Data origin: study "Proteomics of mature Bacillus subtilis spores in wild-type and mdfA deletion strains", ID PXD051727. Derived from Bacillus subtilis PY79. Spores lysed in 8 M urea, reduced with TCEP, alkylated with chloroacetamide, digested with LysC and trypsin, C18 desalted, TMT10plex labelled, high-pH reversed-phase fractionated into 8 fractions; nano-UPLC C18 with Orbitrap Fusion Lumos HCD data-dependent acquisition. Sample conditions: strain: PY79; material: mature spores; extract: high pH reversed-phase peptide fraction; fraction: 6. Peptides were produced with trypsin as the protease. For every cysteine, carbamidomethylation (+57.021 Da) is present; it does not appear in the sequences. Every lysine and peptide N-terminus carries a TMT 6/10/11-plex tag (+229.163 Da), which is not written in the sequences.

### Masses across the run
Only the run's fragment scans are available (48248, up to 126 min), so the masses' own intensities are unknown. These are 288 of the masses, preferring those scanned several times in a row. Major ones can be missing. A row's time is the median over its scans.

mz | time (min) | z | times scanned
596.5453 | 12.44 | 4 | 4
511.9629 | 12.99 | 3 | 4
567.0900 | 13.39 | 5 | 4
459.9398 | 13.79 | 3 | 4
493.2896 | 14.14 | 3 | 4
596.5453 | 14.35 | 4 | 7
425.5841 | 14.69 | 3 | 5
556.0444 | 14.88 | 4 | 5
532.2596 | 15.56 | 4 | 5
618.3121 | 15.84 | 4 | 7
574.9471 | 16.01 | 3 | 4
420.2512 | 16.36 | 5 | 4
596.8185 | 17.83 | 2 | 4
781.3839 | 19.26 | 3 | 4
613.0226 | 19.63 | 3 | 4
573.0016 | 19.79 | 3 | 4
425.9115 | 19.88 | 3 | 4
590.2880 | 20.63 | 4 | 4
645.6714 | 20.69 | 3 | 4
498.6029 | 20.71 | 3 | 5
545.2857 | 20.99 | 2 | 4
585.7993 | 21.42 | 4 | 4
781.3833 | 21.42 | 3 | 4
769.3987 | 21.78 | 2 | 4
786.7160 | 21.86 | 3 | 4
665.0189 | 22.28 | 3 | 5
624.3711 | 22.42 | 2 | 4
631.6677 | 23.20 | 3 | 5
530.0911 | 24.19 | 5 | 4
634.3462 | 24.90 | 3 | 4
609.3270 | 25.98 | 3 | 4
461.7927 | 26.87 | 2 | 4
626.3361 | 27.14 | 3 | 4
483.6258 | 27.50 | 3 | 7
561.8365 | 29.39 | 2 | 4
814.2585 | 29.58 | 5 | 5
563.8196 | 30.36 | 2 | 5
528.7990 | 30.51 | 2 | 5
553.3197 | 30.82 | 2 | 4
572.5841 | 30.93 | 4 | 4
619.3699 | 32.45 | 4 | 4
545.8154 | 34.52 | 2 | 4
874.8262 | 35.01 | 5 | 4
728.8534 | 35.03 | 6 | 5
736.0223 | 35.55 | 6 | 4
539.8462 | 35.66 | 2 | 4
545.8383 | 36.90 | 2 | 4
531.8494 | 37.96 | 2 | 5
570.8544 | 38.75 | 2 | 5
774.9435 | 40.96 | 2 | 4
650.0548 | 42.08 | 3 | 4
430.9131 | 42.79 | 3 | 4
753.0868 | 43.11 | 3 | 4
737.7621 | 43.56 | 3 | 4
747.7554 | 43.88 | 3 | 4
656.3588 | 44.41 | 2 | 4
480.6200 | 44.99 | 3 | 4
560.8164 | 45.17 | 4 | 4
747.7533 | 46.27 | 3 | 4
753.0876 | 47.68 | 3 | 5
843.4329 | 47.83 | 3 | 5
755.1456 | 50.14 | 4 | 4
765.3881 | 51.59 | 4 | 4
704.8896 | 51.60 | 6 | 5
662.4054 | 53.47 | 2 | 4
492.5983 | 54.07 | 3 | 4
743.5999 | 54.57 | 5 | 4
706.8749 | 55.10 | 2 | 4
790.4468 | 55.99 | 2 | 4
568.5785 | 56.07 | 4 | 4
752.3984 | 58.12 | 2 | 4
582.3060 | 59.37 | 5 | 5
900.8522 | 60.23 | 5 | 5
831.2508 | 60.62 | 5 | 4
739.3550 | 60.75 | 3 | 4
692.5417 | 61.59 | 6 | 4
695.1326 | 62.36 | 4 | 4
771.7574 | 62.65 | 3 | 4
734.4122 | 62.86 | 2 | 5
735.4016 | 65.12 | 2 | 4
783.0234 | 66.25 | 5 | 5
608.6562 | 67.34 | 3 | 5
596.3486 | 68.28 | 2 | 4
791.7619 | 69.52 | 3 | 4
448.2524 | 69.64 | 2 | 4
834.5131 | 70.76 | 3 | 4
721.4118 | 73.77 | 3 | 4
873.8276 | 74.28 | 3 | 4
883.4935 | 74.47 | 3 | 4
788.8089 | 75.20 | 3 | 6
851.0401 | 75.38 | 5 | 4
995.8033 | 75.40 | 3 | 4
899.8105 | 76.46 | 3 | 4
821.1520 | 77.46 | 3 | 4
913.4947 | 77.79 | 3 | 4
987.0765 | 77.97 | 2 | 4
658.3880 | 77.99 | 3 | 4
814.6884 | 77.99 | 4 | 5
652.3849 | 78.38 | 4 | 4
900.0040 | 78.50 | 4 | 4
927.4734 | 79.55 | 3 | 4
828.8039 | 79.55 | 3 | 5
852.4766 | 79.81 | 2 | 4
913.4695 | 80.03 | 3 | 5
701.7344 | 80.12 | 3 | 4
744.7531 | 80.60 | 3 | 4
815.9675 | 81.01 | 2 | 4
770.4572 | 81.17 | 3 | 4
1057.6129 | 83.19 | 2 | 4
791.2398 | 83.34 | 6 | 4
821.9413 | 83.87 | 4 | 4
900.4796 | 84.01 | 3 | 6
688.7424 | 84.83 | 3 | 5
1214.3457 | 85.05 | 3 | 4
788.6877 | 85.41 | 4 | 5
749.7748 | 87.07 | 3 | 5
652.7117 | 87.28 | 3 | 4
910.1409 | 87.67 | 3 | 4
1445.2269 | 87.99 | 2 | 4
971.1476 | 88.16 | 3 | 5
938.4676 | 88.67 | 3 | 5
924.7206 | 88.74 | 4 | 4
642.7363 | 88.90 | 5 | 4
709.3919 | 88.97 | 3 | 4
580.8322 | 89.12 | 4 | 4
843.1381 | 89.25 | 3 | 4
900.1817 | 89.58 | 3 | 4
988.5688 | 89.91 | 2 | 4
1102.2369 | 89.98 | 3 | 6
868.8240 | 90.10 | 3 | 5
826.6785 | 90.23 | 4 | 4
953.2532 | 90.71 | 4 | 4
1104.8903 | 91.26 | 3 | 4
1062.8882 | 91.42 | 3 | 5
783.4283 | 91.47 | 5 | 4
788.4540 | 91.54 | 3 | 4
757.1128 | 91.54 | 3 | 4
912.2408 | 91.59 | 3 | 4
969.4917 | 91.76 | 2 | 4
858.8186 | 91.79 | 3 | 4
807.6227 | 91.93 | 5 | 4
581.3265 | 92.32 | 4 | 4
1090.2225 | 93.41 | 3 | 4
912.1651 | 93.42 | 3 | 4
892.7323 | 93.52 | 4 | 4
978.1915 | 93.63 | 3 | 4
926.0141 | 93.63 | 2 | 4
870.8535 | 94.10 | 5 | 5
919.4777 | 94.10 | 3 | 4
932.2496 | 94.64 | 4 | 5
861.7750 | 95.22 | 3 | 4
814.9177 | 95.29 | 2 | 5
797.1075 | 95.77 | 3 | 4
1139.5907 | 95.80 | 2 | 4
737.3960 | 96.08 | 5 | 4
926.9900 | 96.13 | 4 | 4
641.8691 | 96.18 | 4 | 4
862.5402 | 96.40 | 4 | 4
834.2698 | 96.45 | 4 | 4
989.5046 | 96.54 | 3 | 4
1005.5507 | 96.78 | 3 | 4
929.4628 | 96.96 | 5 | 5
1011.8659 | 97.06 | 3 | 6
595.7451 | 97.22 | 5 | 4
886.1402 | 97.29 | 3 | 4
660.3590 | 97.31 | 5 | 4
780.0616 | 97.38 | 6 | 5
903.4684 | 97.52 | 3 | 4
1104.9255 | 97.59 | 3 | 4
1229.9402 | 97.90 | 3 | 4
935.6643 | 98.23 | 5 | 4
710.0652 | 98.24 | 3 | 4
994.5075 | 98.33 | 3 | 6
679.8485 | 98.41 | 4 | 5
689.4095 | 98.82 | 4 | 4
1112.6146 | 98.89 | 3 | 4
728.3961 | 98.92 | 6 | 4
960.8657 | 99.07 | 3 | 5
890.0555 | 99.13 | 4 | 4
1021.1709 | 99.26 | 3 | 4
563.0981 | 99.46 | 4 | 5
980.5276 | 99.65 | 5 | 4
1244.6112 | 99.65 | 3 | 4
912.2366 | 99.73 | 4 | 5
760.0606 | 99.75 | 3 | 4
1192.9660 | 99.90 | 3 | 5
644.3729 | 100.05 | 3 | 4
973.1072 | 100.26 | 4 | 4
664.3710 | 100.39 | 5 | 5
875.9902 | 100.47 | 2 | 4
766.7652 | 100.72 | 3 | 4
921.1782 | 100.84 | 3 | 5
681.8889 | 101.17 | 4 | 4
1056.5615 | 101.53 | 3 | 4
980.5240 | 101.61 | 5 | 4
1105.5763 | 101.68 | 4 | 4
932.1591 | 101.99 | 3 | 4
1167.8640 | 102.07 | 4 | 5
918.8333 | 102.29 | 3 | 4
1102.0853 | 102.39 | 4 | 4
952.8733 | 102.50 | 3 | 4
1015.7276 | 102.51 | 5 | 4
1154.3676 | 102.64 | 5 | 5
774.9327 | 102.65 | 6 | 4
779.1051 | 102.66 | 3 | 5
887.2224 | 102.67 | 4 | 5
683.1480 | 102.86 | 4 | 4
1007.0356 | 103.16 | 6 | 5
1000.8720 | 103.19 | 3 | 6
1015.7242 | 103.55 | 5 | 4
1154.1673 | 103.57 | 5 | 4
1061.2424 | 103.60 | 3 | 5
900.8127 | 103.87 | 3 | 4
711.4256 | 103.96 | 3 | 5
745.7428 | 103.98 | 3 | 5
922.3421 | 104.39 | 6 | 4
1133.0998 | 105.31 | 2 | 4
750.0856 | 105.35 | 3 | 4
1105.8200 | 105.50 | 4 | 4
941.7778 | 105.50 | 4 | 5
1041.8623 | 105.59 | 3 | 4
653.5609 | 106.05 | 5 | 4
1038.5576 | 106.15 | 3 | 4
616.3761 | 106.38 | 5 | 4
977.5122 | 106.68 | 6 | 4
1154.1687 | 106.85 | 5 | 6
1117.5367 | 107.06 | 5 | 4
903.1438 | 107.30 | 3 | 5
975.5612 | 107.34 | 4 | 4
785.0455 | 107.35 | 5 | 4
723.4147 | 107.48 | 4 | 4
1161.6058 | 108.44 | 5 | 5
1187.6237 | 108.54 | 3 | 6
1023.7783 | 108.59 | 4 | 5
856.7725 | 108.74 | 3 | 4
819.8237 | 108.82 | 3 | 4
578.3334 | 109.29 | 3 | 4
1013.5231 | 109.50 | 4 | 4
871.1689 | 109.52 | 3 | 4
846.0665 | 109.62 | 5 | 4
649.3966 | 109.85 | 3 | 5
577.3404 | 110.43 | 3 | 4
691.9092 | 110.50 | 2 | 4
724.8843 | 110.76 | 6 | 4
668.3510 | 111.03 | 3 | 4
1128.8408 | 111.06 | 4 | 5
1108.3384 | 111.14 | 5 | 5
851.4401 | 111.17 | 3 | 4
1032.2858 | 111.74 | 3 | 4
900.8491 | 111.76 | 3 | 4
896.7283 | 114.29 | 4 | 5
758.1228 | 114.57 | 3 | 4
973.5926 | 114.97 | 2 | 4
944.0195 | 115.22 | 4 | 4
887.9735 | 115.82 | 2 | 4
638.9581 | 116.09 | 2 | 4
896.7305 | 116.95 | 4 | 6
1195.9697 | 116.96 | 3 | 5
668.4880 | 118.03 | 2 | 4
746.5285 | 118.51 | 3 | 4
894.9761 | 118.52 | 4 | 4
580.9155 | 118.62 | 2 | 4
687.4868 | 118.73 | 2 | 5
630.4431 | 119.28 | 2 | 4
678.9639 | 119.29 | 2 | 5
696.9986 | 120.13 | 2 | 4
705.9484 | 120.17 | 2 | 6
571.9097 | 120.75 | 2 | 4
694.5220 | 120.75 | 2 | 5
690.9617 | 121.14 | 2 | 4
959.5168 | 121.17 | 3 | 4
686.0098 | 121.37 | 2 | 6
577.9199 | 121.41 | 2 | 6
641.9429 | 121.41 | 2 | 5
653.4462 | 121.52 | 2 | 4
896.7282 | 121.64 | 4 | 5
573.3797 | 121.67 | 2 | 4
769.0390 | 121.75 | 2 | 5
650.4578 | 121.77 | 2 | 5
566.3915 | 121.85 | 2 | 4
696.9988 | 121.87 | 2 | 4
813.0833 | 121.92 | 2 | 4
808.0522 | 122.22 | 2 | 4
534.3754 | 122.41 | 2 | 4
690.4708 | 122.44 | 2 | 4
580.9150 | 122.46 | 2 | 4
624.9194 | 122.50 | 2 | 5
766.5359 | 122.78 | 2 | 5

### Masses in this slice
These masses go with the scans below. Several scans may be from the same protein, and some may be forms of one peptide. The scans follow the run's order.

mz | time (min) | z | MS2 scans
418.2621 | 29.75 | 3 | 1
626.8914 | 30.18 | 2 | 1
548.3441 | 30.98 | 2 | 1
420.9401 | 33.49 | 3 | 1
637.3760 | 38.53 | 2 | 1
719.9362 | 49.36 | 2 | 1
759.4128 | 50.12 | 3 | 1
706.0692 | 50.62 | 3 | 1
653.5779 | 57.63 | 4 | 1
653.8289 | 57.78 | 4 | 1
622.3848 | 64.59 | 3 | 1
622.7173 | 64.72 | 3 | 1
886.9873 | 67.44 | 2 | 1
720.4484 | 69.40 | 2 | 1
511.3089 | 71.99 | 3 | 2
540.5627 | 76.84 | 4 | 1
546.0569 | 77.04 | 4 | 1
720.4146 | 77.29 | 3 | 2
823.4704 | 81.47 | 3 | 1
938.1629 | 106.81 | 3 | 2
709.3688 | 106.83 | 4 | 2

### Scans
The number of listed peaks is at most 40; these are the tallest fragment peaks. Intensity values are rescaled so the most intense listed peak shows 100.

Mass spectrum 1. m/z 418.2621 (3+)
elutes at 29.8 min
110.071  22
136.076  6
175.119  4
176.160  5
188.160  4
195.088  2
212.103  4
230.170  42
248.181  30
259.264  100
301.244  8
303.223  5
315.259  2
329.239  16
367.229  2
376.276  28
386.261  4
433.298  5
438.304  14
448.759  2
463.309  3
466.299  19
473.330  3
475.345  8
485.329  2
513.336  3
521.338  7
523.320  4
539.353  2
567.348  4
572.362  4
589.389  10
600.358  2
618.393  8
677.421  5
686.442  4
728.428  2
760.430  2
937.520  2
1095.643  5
Putative IDs:
  VHTPNVK [99%]
Source protein: Proline--tRNA ligase (proS, O31755)
Fragment ions: imm. H at 110.071; whole tag at 230.170; a1 at 301.244; b1 at 329.239; y1 at 376.276; a2 at 438.304; b2 at 466.299; y2 at 475.345; a3 at 539.353; b3 at 567.348; y3-NH3 at 572.362; y3 at 589.389; y4 at 686.442; b5-H2O at 760.430

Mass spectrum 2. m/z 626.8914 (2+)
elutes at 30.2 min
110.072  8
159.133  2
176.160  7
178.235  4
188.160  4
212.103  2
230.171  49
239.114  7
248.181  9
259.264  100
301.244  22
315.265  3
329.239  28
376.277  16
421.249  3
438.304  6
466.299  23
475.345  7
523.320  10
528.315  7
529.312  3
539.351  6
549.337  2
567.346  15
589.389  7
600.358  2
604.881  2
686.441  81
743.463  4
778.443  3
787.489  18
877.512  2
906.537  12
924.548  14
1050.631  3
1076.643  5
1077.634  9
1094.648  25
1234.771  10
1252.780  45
Same neutral mass as scan 1, in a different charge state and at about the same time. Shared peaks include that scan's b1, b2, b3, y1, y2, y3 and y4.
Putative IDs:
  VHTPNVK [99%]
Source protein: Proline--tRNA ligase (proS, O31755)
Fragment ions: imm. H at 110.072; internal PN at 212.103; whole tag at 230.171; internal HT at 239.114; a1 at 301.244; b1 at 329.239; y1 at 376.277; a2 at 438.304; b2 at 466.299; y2 at 475.345; a3 at 539.351; b3-H2O at 549.337; b3 at 567.346; y3 at 589.389; y4 at 686.441; b5 at 778.443; y5 at 787.489; b6 at 877.512; y6-H2O at 906.537; y6 at 924.548; precursor at 1252.780

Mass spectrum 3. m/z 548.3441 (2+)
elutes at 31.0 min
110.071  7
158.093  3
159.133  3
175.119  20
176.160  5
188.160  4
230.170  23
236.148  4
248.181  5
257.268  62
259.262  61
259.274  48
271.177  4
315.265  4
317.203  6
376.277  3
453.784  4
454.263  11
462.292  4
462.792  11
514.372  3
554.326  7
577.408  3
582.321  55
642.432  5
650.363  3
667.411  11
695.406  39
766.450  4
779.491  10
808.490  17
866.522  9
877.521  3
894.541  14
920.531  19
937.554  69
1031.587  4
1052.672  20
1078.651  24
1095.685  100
Putative IDs:
  SHQLLLR [99%]
Source protein: Proline--tRNA ligase (proS, O31755)
Fragment ions: imm. H at 110.071; y1-NH3 at 158.093; y1 at 175.119; whole tag at 230.170; y2-NH3 at 271.177; b1 at 317.203; b2 at 454.263; y4 at 514.372; a3 at 554.326; b3 at 582.321; y5 at 642.432; a4 at 667.411; b4 at 695.406; y6 at 779.491; b5 at 808.490; precursor at 1095.685

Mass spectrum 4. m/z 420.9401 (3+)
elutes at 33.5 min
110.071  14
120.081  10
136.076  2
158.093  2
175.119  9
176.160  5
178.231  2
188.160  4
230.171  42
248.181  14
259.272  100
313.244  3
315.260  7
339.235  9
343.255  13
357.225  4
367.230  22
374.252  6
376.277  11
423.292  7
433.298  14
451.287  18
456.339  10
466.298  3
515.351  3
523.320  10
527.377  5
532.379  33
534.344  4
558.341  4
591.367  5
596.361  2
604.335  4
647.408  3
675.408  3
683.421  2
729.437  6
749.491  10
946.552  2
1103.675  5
Putative IDs:
  IVAESRK [40%]
Source protein: TraD/TraG TraM recognition site domain-containing protein (SC09_contig10orf00077, A0A0D1L2U0), if the peptide is right
Fragment ions: whole tag at 230.171; a1 at 315.260; b1 at 343.255; y1 at 376.277; y2-NH3 at 515.351; y2 at 532.379; b5 at 729.437

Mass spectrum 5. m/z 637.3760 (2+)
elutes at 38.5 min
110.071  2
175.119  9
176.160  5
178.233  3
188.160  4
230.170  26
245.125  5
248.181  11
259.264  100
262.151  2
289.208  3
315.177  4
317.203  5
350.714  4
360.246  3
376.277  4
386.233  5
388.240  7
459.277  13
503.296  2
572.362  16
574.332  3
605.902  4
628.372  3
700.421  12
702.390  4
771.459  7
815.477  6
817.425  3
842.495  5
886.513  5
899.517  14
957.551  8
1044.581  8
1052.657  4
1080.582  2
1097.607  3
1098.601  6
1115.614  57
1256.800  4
Putative IDs:
  SAALQAAGISR [99%]
Source protein: Putative amidohydrolase YtcJ (ytcJ, O34355)
Fragment ions: y1 at 175.119; whole tag at 230.170; y2-NH3 at 245.125; y2 at 262.151; a1 at 289.208; b1 at 317.203; a2 at 360.246; b2 at 388.240; b3 at 459.277; y5 at 503.296; b4 at 572.362; y6 at 574.332; precursor-H2O 2+ at 628.372; b5 at 700.421; y7 at 702.390; b6 at 771.459; y8 at 815.477; b7 at 842.495; y9 at 886.513; b8 at 899.517; y10 at 957.551

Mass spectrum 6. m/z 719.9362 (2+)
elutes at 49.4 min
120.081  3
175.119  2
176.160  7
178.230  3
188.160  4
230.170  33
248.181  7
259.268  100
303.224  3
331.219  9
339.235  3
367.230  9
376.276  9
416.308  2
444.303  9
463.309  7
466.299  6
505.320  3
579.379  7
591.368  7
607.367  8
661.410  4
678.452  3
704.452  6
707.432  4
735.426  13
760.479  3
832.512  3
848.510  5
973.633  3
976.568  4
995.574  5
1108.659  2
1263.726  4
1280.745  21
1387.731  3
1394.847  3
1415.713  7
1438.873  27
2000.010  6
Putative IDs:
  TLYQIQSK [99%]
Source protein: Proline--tRNA ligase (proS, O31755)
Fragment ions: whole tag at 230.170; a1 at 303.224; b1 at 331.219; y1 at 376.276; a2 at 416.308; b2 at 444.303; y2 at 463.309; y3 at 591.368; b3 at 607.367; y4 at 704.452; a4 at 707.432; b4 at 735.426; y5 at 832.512; b5 at 848.510; b6 at 976.568; y6 at 995.574; y7 at 1108.659; precursor at 1438.873

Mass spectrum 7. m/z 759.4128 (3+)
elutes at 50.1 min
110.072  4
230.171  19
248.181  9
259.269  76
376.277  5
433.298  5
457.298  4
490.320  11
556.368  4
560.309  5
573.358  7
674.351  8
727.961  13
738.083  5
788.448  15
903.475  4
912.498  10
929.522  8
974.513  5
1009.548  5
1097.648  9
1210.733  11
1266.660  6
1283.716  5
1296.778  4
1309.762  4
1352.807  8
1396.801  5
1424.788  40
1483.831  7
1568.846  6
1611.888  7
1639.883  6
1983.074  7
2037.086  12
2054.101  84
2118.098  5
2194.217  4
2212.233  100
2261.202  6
Putative IDs:
  CGINVRPVIADSGAM[Oxidation]GGK [99%]
Source protein: Proline--tRNA ligase (proS, O31755)
Fragment ions: whole tag at 230.171; y1 at 376.277; y2 at 433.298; y3 at 490.320; b3 at 560.309; y4-CH4SO at 573.358; b4 at 674.351; precursor-CH4SO 3+ at 738.083; y7-CH4SO at 788.448; y8-CH4SO at 903.475; b6-NH3 at 912.498; b6 at 929.522; y9-CH4SO at 974.513; b7-NH3 at 1009.548; y12-CH4SO at 1283.716; b10 at 1309.762; a11 at 1396.801; b11 at 1424.788; b13 at 1568.846; a14 at 1611.888; b14 at 1639.883

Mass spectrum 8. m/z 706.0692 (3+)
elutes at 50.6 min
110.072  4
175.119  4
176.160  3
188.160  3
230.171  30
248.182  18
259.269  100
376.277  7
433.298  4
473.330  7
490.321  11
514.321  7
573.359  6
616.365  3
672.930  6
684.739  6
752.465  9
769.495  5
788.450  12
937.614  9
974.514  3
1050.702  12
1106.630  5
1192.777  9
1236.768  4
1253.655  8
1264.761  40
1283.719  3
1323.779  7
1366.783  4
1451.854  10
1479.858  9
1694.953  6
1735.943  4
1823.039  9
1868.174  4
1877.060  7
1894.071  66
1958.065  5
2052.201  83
Compared with scan 7, the neutral mass is about 160.03 Da lighter. Recurring here: scan 7's y1, y2 and y3. Shifted by that mass: scan 7's b4 to 514.321 (b3 here), b6 to 769.495 (b5 here), b11 to 1264.761 (b10 here), b14 to 1479.858 (b13 here).
Putative IDs:
  GINVRPVIADSGAM[Oxidation]GGK [90%]
Source protein: Proline--tRNA ligase (proS, O31755)
Fragment ions: whole tag at 230.171; y1 at 376.277; y2 at 433.298; y3 at 490.321; b3 at 514.321; y4-CH4SO at 573.359; precursor-CH4SO 3+ at 684.739; b5-NH3 at 752.465; b5 at 769.495; y7-CH4SO at 788.450; y9-CH4SO at 974.514; a10 at 1236.768; b10 at 1264.761; y12-CH4SO at 1283.719; a13 at 1451.854; b13 at 1479.858

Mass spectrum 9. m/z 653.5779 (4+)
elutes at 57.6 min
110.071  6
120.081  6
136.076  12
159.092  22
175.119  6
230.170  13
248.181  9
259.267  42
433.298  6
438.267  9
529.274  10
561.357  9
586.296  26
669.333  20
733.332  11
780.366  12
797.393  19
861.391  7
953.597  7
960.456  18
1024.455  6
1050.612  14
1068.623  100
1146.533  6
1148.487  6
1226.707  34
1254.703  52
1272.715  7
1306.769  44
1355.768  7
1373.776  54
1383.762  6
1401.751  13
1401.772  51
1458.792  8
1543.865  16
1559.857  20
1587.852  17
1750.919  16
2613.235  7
Putative IDs:
  AHTGKDWFWYQM[Oxidation]GPQER [99%]
Source protein: Magnesium transport protein CorA (corA, P40948)
Fragment ions: imm. H at 110.071; imm. F at 120.081; imm. Y at 136.076; imm. W at 159.092; y1 at 175.119; whole tag at 230.170; b2 at 438.267; y4 at 529.274; y5 at 586.296; y6-CH4SO at 669.333; y6 at 733.332; y7-CH4SO at 797.393; y7 at 861.391; b5 at 953.597; y8-CH4SO at 960.456; y8 at 1024.455; b6-H2O at 1050.612; b6 at 1068.623; y9-CH4SO at 1146.533; a7 at 1226.707; b7 at 1254.703; a8 at 1373.776; b8-H2O at 1383.762; b8 at 1401.772; a9 at 1559.857; b9 at 1587.852; b10 at 1750.919

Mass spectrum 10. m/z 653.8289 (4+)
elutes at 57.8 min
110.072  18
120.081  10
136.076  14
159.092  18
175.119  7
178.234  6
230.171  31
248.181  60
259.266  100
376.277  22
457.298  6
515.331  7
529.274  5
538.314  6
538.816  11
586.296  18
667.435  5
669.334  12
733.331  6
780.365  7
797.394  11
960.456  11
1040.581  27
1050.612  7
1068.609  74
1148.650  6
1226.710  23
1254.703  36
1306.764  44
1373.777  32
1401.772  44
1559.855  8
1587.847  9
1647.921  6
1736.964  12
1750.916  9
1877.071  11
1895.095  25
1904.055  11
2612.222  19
Putative IDs:
  AHTGKDWFWYQM[Oxidation]GPQER isolated at M+1 [98%]
Source protein: Magnesium transport protein CorA (corA, P40948)
Fragment ions: imm. H at 110.072; imm. F at 120.081; imm. Y at 136.076; imm. W at 159.092; y1 at 175.119; whole tag at 230.171; y4 at 529.274; y5 at 586.296; y6-CH4SO at 669.334; y6 at 733.331; y7-CH4SO at 797.394; y8-CH4SO at 960.456; b6-H2O at 1050.612; a7 at 1226.710; b7 at 1254.703; a8 at 1373.777; b8 at 1401.772; a9 at 1559.855; b9 at 1587.847; b10 at 1750.916

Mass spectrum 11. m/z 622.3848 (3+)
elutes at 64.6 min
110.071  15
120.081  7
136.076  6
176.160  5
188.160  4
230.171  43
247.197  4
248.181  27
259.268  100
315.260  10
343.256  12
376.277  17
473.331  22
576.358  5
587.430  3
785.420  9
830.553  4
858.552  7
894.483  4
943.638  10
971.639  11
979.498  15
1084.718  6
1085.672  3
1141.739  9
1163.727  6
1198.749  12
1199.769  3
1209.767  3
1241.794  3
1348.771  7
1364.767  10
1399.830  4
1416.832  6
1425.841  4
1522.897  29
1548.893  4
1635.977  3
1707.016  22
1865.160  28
Putative IDs:
  LPSEFELSKK [90%]
Source protein: Uncharacterized HTH-type transcriptional regulator YmfC (ymfC, O31761)
Fragment ions: imm. F at 120.081; whole tag at 230.171; a1 at 315.260; b1 at 343.256; y1 at 376.277; y6 at 1209.767; y8 at 1425.841; y9 at 1522.897

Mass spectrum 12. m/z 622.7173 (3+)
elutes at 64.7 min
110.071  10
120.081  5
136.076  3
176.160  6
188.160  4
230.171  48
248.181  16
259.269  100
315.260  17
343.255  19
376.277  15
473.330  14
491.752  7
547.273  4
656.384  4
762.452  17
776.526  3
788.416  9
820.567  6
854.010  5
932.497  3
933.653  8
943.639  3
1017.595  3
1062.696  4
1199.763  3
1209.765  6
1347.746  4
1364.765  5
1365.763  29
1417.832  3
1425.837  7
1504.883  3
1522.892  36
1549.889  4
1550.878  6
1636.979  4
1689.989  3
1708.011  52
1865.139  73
Putative IDs:
  LPSEFELSKK isolated at M+1 [99%]
Source protein: Uncharacterized HTH-type transcriptional regulator YmfC (ymfC, O31761)
Fragment ions: imm. F at 120.081; whole tag at 230.171; a1 at 315.260; b1 at 343.255; y1 at 376.277; b4 at 656.384; y3 at 820.567; b6 at 932.497; y4 at 933.653; y5 at 1062.696; y6 at 1209.765; y8 at 1425.837; y9-H2O at 1504.883; y9 at 1522.892; precursor at 1865.139

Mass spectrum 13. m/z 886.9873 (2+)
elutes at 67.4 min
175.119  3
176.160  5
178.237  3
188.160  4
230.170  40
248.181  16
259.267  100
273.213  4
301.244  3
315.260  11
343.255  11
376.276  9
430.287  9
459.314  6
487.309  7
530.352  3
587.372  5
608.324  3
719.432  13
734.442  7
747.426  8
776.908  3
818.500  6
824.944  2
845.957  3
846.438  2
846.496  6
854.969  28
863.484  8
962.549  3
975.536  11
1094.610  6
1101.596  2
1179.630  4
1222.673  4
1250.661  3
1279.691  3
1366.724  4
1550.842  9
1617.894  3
Putative IDs:
  LSGPYVEFGAM[Oxidation]K [99%]
Source protein: Putative amidohydrolase YtcJ (ytcJ, O34355)
Fragment ions: whole tag at 230.170; a1 at 315.260; b1 at 343.255; y1 at 376.276; b2 at 430.287; a3 at 459.314; b3 at 487.309; y3-CH4SO at 530.352; y4-CH4SO at 587.372; a5 at 719.432; y5-CH4SO at 734.442; b5 at 747.426; a6 at 818.500; b6 at 846.496; y6-CH4SO at 863.484; y7-CH4SO at 962.549; b7 at 975.536; b9 at 1179.630; a10 at 1222.673; b10 at 1250.661; y10-CH4SO at 1279.691; y11-CH4SO at 1366.724

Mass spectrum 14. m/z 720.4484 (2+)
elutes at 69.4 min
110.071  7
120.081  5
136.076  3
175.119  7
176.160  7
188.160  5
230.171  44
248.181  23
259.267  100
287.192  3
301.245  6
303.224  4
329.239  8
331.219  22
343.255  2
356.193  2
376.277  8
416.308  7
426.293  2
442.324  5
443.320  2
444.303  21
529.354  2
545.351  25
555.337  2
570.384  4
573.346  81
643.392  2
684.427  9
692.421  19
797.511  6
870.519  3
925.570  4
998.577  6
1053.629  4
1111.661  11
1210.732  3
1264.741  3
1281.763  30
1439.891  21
Putative IDs:
  VIQNIQQIVR [90%]
Source protein: Proline--tRNA ligase (proS, O31755)
Fragment ions: y1 at 175.119; whole tag at 230.171; a1 at 301.245; b1 at 329.239; b2 at 442.324; b3 at 570.384; y5 at 643.392; b4 at 684.427; b5 at 797.511; y7 at 870.519; b6 at 925.570; y8 at 998.577; b7 at 1053.629; y9 at 1111.661; precursor at 1439.891

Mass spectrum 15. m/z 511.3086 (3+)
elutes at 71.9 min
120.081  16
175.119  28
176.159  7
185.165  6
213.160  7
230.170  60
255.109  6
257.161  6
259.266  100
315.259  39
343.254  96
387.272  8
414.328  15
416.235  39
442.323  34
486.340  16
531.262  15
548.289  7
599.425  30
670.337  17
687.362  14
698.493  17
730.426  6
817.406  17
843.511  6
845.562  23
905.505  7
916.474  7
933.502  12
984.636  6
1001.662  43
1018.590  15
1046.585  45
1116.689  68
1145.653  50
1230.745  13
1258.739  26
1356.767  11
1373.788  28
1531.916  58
Putative IDs:
  ADDRFVLVLVR [99%]
Source protein: Proline--tRNA ligase (proS, O31755)
Fragment ions: imm. F at 120.081; y1 at 175.119; internal VL-CO at 185.165; internal VL at 213.160; whole tag at 230.170; y2-NH3 at 257.161; y3 at 387.272; b2 at 416.235; y4 at 486.340; b3 at 531.262; y5 at 599.425; b4-NH3 at 670.337; b4 at 687.362; y6 at 698.493; b5-NH3 at 817.406; y7 at 845.562; a6 at 905.505; b6-NH3 at 916.474; b6 at 933.502; y8-NH3 at 984.636; y8 at 1001.662; a7 at 1018.590; b7 at 1046.585; y9 at 1116.689; b8 at 1145.653; a9 at 1230.745; b9 at 1258.739; precursor at 1531.916

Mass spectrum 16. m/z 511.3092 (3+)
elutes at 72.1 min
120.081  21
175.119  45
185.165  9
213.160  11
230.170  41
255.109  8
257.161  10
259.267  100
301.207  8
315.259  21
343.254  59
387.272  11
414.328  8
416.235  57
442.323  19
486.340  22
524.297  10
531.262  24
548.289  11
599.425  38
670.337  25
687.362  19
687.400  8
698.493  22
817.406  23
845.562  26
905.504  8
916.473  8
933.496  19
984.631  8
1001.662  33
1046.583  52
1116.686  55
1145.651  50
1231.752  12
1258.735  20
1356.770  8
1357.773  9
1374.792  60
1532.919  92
Same precursor as scan 15 and at about the same time. The peaks in common include scan 15's y1, y3, y4, y5, y6, y7, y8 and y9.
Putative IDs:
  ADDRFVLVLVR [99%]
Source protein: Proline--tRNA ligase (proS, O31755)
Fragment ions: imm. F at 120.081; y1 at 175.119; internal VL-CO at 185.165; internal VL at 213.160; whole tag at 230.170; y2-NH3 at 257.161; b1 at 301.207; y3 at 387.272; b2 at 416.235; y4 at 486.340; b3 at 531.262; y5 at 599.425; b4-NH3 at 670.337; b4 at 687.362; y6 at 698.493; b5-NH3 at 817.406; y7 at 845.562; a6 at 905.504; b6-NH3 at 916.473; b6 at 933.496; y8-NH3 at 984.631; y8 at 1001.662; b7 at 1046.583; y9 at 1116.686; b8 at 1145.651; b9 at 1258.735

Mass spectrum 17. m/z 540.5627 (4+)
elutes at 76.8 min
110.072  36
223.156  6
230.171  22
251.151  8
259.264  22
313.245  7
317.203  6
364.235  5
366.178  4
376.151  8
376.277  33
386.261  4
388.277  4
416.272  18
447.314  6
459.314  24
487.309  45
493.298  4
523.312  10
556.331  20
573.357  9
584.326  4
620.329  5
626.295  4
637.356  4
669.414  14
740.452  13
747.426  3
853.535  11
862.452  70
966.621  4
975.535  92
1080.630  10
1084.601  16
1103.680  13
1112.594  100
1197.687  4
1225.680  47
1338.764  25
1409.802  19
Putative IDs:
  SVAPYDLHILALNM[Oxidation]K [99%]
Source protein: Proline--tRNA ligase (proS, O31755)
Fragment ions: imm. H at 110.072; internal LH-CO at 223.156; whole tag at 230.171; internal LH at 251.151; b1 at 317.203; internal LHI at 364.235; internal DLH at 366.178; internal PYD at 376.151; y1 at 376.277; a2 at 388.277; b2 at 416.272; a3 at 459.314; b3 at 487.309; y2 at 523.312; y3-CH4SO at 573.357; y3-NH3 at 620.329; internal PYDLH at 626.295; y3 at 637.356; b5 at 747.426; b6 at 862.452; b7 at 975.535; a8 at 1084.601; b8 at 1112.594; a9 at 1197.687; b9 at 1225.680; b10 at 1338.764; b11 at 1409.802

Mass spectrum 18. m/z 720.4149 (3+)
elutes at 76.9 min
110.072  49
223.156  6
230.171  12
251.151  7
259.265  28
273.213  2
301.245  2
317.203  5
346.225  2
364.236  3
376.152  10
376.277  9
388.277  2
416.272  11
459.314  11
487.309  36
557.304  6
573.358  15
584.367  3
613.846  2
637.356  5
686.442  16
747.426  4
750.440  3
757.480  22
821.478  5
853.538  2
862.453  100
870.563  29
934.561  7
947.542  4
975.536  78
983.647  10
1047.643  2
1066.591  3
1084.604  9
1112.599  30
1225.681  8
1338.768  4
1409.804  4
The same neutral mass as scan 17, in a different charge state and at about the same time. Shared peaks include that scan's b6, b7, b8, b9, b10, b11, y1 and y3.
Putative IDs:
  SVAPYDLHILALNM[Oxidation]K [99%]
Source protein: Proline--tRNA ligase (proS, O31755)
Fragment ions: imm. H at 110.072; internal LH-CO at 223.156; whole tag at 230.171; internal LH at 251.151; b1 at 317.203; internal LHI at 364.236; internal PYD at 376.152; y1 at 376.277; a2 at 388.277; b2 at 416.272; a3 at 459.314; b3 at 487.309; y3-CH4SO at 573.358; b4 at 584.367; y3 at 637.356; y4-CH4SO at 686.442; b5 at 747.426; y4 at 750.440; y5-CH4SO at 757.480; y5 at 821.478; b6 at 862.453; y6-CH4SO at 870.563; y6 at 934.561; a7 at 947.542; b7 at 975.536; y7-CH4SO at 983.647; y7 at 1047.643; a8 at 1084.604; b8 at 1112.599; b9 at 1225.681; b10 at 1338.768; b11 at 1409.804

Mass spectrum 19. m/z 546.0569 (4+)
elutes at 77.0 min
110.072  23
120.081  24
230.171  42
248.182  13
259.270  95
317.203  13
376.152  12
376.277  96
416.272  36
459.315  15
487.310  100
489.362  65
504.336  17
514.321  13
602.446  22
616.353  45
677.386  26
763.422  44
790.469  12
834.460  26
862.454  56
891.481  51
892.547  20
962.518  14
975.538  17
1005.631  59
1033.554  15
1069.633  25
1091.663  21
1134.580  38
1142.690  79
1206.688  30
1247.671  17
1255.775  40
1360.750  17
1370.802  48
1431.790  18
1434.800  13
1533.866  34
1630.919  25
Putative IDs: no confident match

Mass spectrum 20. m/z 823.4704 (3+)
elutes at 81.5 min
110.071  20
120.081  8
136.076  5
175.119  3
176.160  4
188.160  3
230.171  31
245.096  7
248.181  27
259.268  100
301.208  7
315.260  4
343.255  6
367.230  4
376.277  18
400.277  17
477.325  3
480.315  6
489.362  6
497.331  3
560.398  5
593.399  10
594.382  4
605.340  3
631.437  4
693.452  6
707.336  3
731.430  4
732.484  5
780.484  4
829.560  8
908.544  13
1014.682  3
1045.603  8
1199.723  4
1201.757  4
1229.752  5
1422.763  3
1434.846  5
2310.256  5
Putative IDs:
  AVPPVSQHYVDEALTAAIK isolated at M+1 [99%]
Source protein: Putative amidohydrolase YtcJ (ytcJ, O34355)
Fragment ions: imm. H at 110.071; imm. Y at 136.076; whole tag at 230.171; b1 at 301.208; y1 at 376.277; b2 at 400.277; y2 at 489.362; b3 at 497.331; y3 at 560.398; b4 at 594.382; y4 at 631.437; b5 at 693.452; y5 at 732.484; b6 at 780.484; b7 at 908.544; b8 at 1045.603; b11 at 1422.763

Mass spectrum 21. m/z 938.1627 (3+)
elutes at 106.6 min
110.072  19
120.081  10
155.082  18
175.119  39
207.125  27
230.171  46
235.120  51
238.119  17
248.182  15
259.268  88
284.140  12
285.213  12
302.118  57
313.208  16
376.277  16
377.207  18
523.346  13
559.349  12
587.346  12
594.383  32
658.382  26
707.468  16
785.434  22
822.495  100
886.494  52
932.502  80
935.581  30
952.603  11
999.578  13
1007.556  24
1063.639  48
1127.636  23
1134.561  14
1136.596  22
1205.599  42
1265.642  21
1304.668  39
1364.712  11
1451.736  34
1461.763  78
Putative IDs:
  M[Oxidation]PIALDLQPHFVASDFPWVIDR [99%]
Source protein: Putative amidohydrolase YtcJ (ytcJ, O34355)
Fragment ions: imm. H at 110.072; imm. F at 120.081; y1 at 175.119; whole tag at 230.171; b1 at 377.207; b3-CH4SO at 523.346; a3 at 559.349; b3 at 587.346; b4-CH4SO at 594.383; b4 at 658.382; b5-CH4SO at 707.468; y6 at 785.434; b6-CH4SO at 822.495; b6 at 886.494; y7 at 932.502; b7-CH4SO at 935.581; b7 at 999.578; b8-CH4SO at 1063.639; b8 at 1127.636; y9 at 1134.561; y10 at 1205.599; y11 at 1304.668; y12 at 1451.736

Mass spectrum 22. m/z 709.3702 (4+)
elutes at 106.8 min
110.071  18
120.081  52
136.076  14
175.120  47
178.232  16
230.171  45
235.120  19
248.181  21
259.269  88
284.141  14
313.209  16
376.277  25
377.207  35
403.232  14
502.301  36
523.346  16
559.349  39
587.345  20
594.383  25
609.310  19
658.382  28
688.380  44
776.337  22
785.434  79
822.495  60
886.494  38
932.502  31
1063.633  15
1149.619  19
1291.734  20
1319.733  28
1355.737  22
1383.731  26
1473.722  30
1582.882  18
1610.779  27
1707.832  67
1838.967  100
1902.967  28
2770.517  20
Compared with scan 21, the neutral mass is about 21.99 Da heavier. Recurring here: that scan's b1, b3, b4, b6, y1, y6 and y7. Shifted by that mass: that scan's y12 to 1473.722.
Putative IDs:
  M[Oxidation]PIALDLQPHFVASDFPWVIDR, carrying a sodium ion in place of a proton (+21.982 Da) at an undetermined site [90%]
Source protein: Putative amidohydrolase YtcJ (ytcJ, O34355)
Fragment ions: imm. H at 110.071; imm. F at 120.081; y1 at 175.120; whole tag at 230.171; internal PH at 235.120; internal PW at 284.141; b1 at 377.207; y3 at 403.232; y4 at 502.301; b3-CH4SO at 523.346; a3 at 559.349; b3 at 587.345; b4-CH4SO at 594.383; b4 at 658.382; y5 at 688.380; y6 at 785.434; b6-CH4SO at 822.495; b6 at 886.494; y7 at 932.502; b8-CH4SO at 1063.633; y12 at 1473.722; y13 at 1610.779; y14 at 1707.832; b15-CH4SO at 1838.967; b15 at 1902.967

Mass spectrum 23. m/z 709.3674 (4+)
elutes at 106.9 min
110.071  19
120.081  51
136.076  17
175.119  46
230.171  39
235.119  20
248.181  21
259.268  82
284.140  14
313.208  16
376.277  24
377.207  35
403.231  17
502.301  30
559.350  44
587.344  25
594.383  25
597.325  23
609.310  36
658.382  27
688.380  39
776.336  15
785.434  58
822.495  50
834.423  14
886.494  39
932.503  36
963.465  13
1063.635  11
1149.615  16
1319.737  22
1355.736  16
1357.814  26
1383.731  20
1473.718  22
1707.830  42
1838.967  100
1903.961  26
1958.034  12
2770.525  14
The same precursor as scan 22 and at about the same time. Recurring here: scan 22's y1, y3, y4, y5, y6, y7, y12 and y14.
Putative IDs:
  M[Oxidation]PIALDLQPHFVASDFPWVIDR with a sodium ion in place of a proton (+21.982 Da); the site is not settled [90%]
Source protein: Putative amidohydrolase YtcJ (ytcJ, O34355)
Fragment ions: imm. H at 110.071; imm. F at 120.081; y1 at 175.119; whole tag at 230.171; internal PH at 235.119; internal PW at 284.140; b1 at 377.207; y3 at 403.231; y4 at 502.301; a3 at 559.350; b3 at 587.344; b4-CH4SO at 594.383; b4 at 658.382; y5 at 688.380; y6 at 785.434; b6-CH4SO at 822.495; b6 at 886.494; y7 at 932.503; b8-CH4SO at 1063.635; y12 at 1473.718; y14 at 1707.830; b15-CH4SO at 1838.967

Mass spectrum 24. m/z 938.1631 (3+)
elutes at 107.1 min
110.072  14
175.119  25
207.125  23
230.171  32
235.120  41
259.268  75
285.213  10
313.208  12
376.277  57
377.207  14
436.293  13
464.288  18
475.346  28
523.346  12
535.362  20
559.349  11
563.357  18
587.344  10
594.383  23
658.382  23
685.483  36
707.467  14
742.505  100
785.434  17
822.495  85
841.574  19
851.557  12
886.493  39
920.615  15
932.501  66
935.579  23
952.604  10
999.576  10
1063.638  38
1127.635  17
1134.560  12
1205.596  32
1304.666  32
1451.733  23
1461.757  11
The same precursor as scan 21. Shared peaks include that scan's b8, y1, y6, y7, y9, y10, y11 and y12.
Putative IDs:
  M[Oxidation]PIALDLQPHFVASDFPWVIDR [99%]
Source protein: Putative amidohydrolase YtcJ (ytcJ, O34355)
Fragment ions: imm. H at 110.072; y1 at 175.119; whole tag at 230.171; b1 at 377.207; b3-CH4SO at 523.346; a3 at 559.349; b3 at 587.344; b4-CH4SO at 594.383; b4 at 658.382; b5-CH4SO at 707.467; y6 at 785.434; b6-CH4SO at 822.495; b6 at 886.493; y7 at 932.501; b7-CH4SO at 935.579; b7 at 999.576; b8-CH4SO at 1063.638; b8 at 1127.635; y9 at 1134.560; y10 at 1205.596; y11 at 1304.666; y12 at 1451.733

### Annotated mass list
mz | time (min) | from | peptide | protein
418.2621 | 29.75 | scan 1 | VHTPNVK | proS
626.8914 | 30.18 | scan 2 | VHTPNVK | proS
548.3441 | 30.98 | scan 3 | SHQLLLR | proS
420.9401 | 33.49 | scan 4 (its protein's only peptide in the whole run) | IVAESRK (only a guess) | TraD/TraG TraM recognition site domain-containing protein (A0A0D1L2U0), if the peptide is right (rests on one peptide)
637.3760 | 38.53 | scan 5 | SAALQAAGISR | ytcJ
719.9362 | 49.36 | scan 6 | TLYQIQSK | proS
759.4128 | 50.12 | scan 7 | CGINVRPVIADSGAM[Oxidation]GGK | proS
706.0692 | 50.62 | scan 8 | GINVRPVIADSGAM[Oxidation]GGK | proS
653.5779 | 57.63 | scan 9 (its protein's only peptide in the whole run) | AHTGKDWFWYQM[Oxidation]GPQER | corA (rests on one peptide)
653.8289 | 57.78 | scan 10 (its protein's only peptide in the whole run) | AHTGKDWFWYQM[Oxidation]GPQER isolated at M+1 | corA (rests on one peptide)
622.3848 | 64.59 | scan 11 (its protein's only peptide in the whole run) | LPSEFELSKK | ymfC (rests on one peptide)
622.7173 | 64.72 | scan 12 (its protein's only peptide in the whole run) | LPSEFELSKK isolated at M+1 | ymfC (rests on one peptide)
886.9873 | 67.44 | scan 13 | LSGPYVEFGAM[Oxidation]K | ytcJ
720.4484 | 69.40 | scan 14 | VIQNIQQIVR | proS
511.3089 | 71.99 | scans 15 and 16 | ADDRFVLVLVR | proS
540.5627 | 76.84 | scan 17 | SVAPYDLHILALNM[Oxidation]K | proS
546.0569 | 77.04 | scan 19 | unassigned | -
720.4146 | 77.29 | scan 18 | SVAPYDLHILALNM[Oxidation]K | proS
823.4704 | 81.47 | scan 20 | AVPPVSQHYVDEALTAAIK isolated at M+1 | ytcJ
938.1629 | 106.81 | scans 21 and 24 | M[Oxidation]PIALDLQPHFVASDFPWVIDR | ytcJ
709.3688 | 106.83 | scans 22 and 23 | M[Oxidation]PIALDLQPHFVASDFPWVIDR plus a sodium ion in place of a proton (+21.982 Da), site not determined | ytcJ

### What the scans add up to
- Scans 1, 2, 3, 6, 7, 8, 14, 15, 16, 17 and 18: 8 peptides of Proline--tRNA ligase (proS, O31755). These scans cover residues 22-28, 49-58, 131-138, 188-205, 255-261, 285-295 and 467-481 of its 564 residues.
- Scans 5, 13, 20, 21, 22, 23 and 24: 4 peptides of Putative amidohydrolase YtcJ (ytcJ, O34355). These scans cover residues 151-161, 194-212, 271-282 and 378-399 of its 529 residues.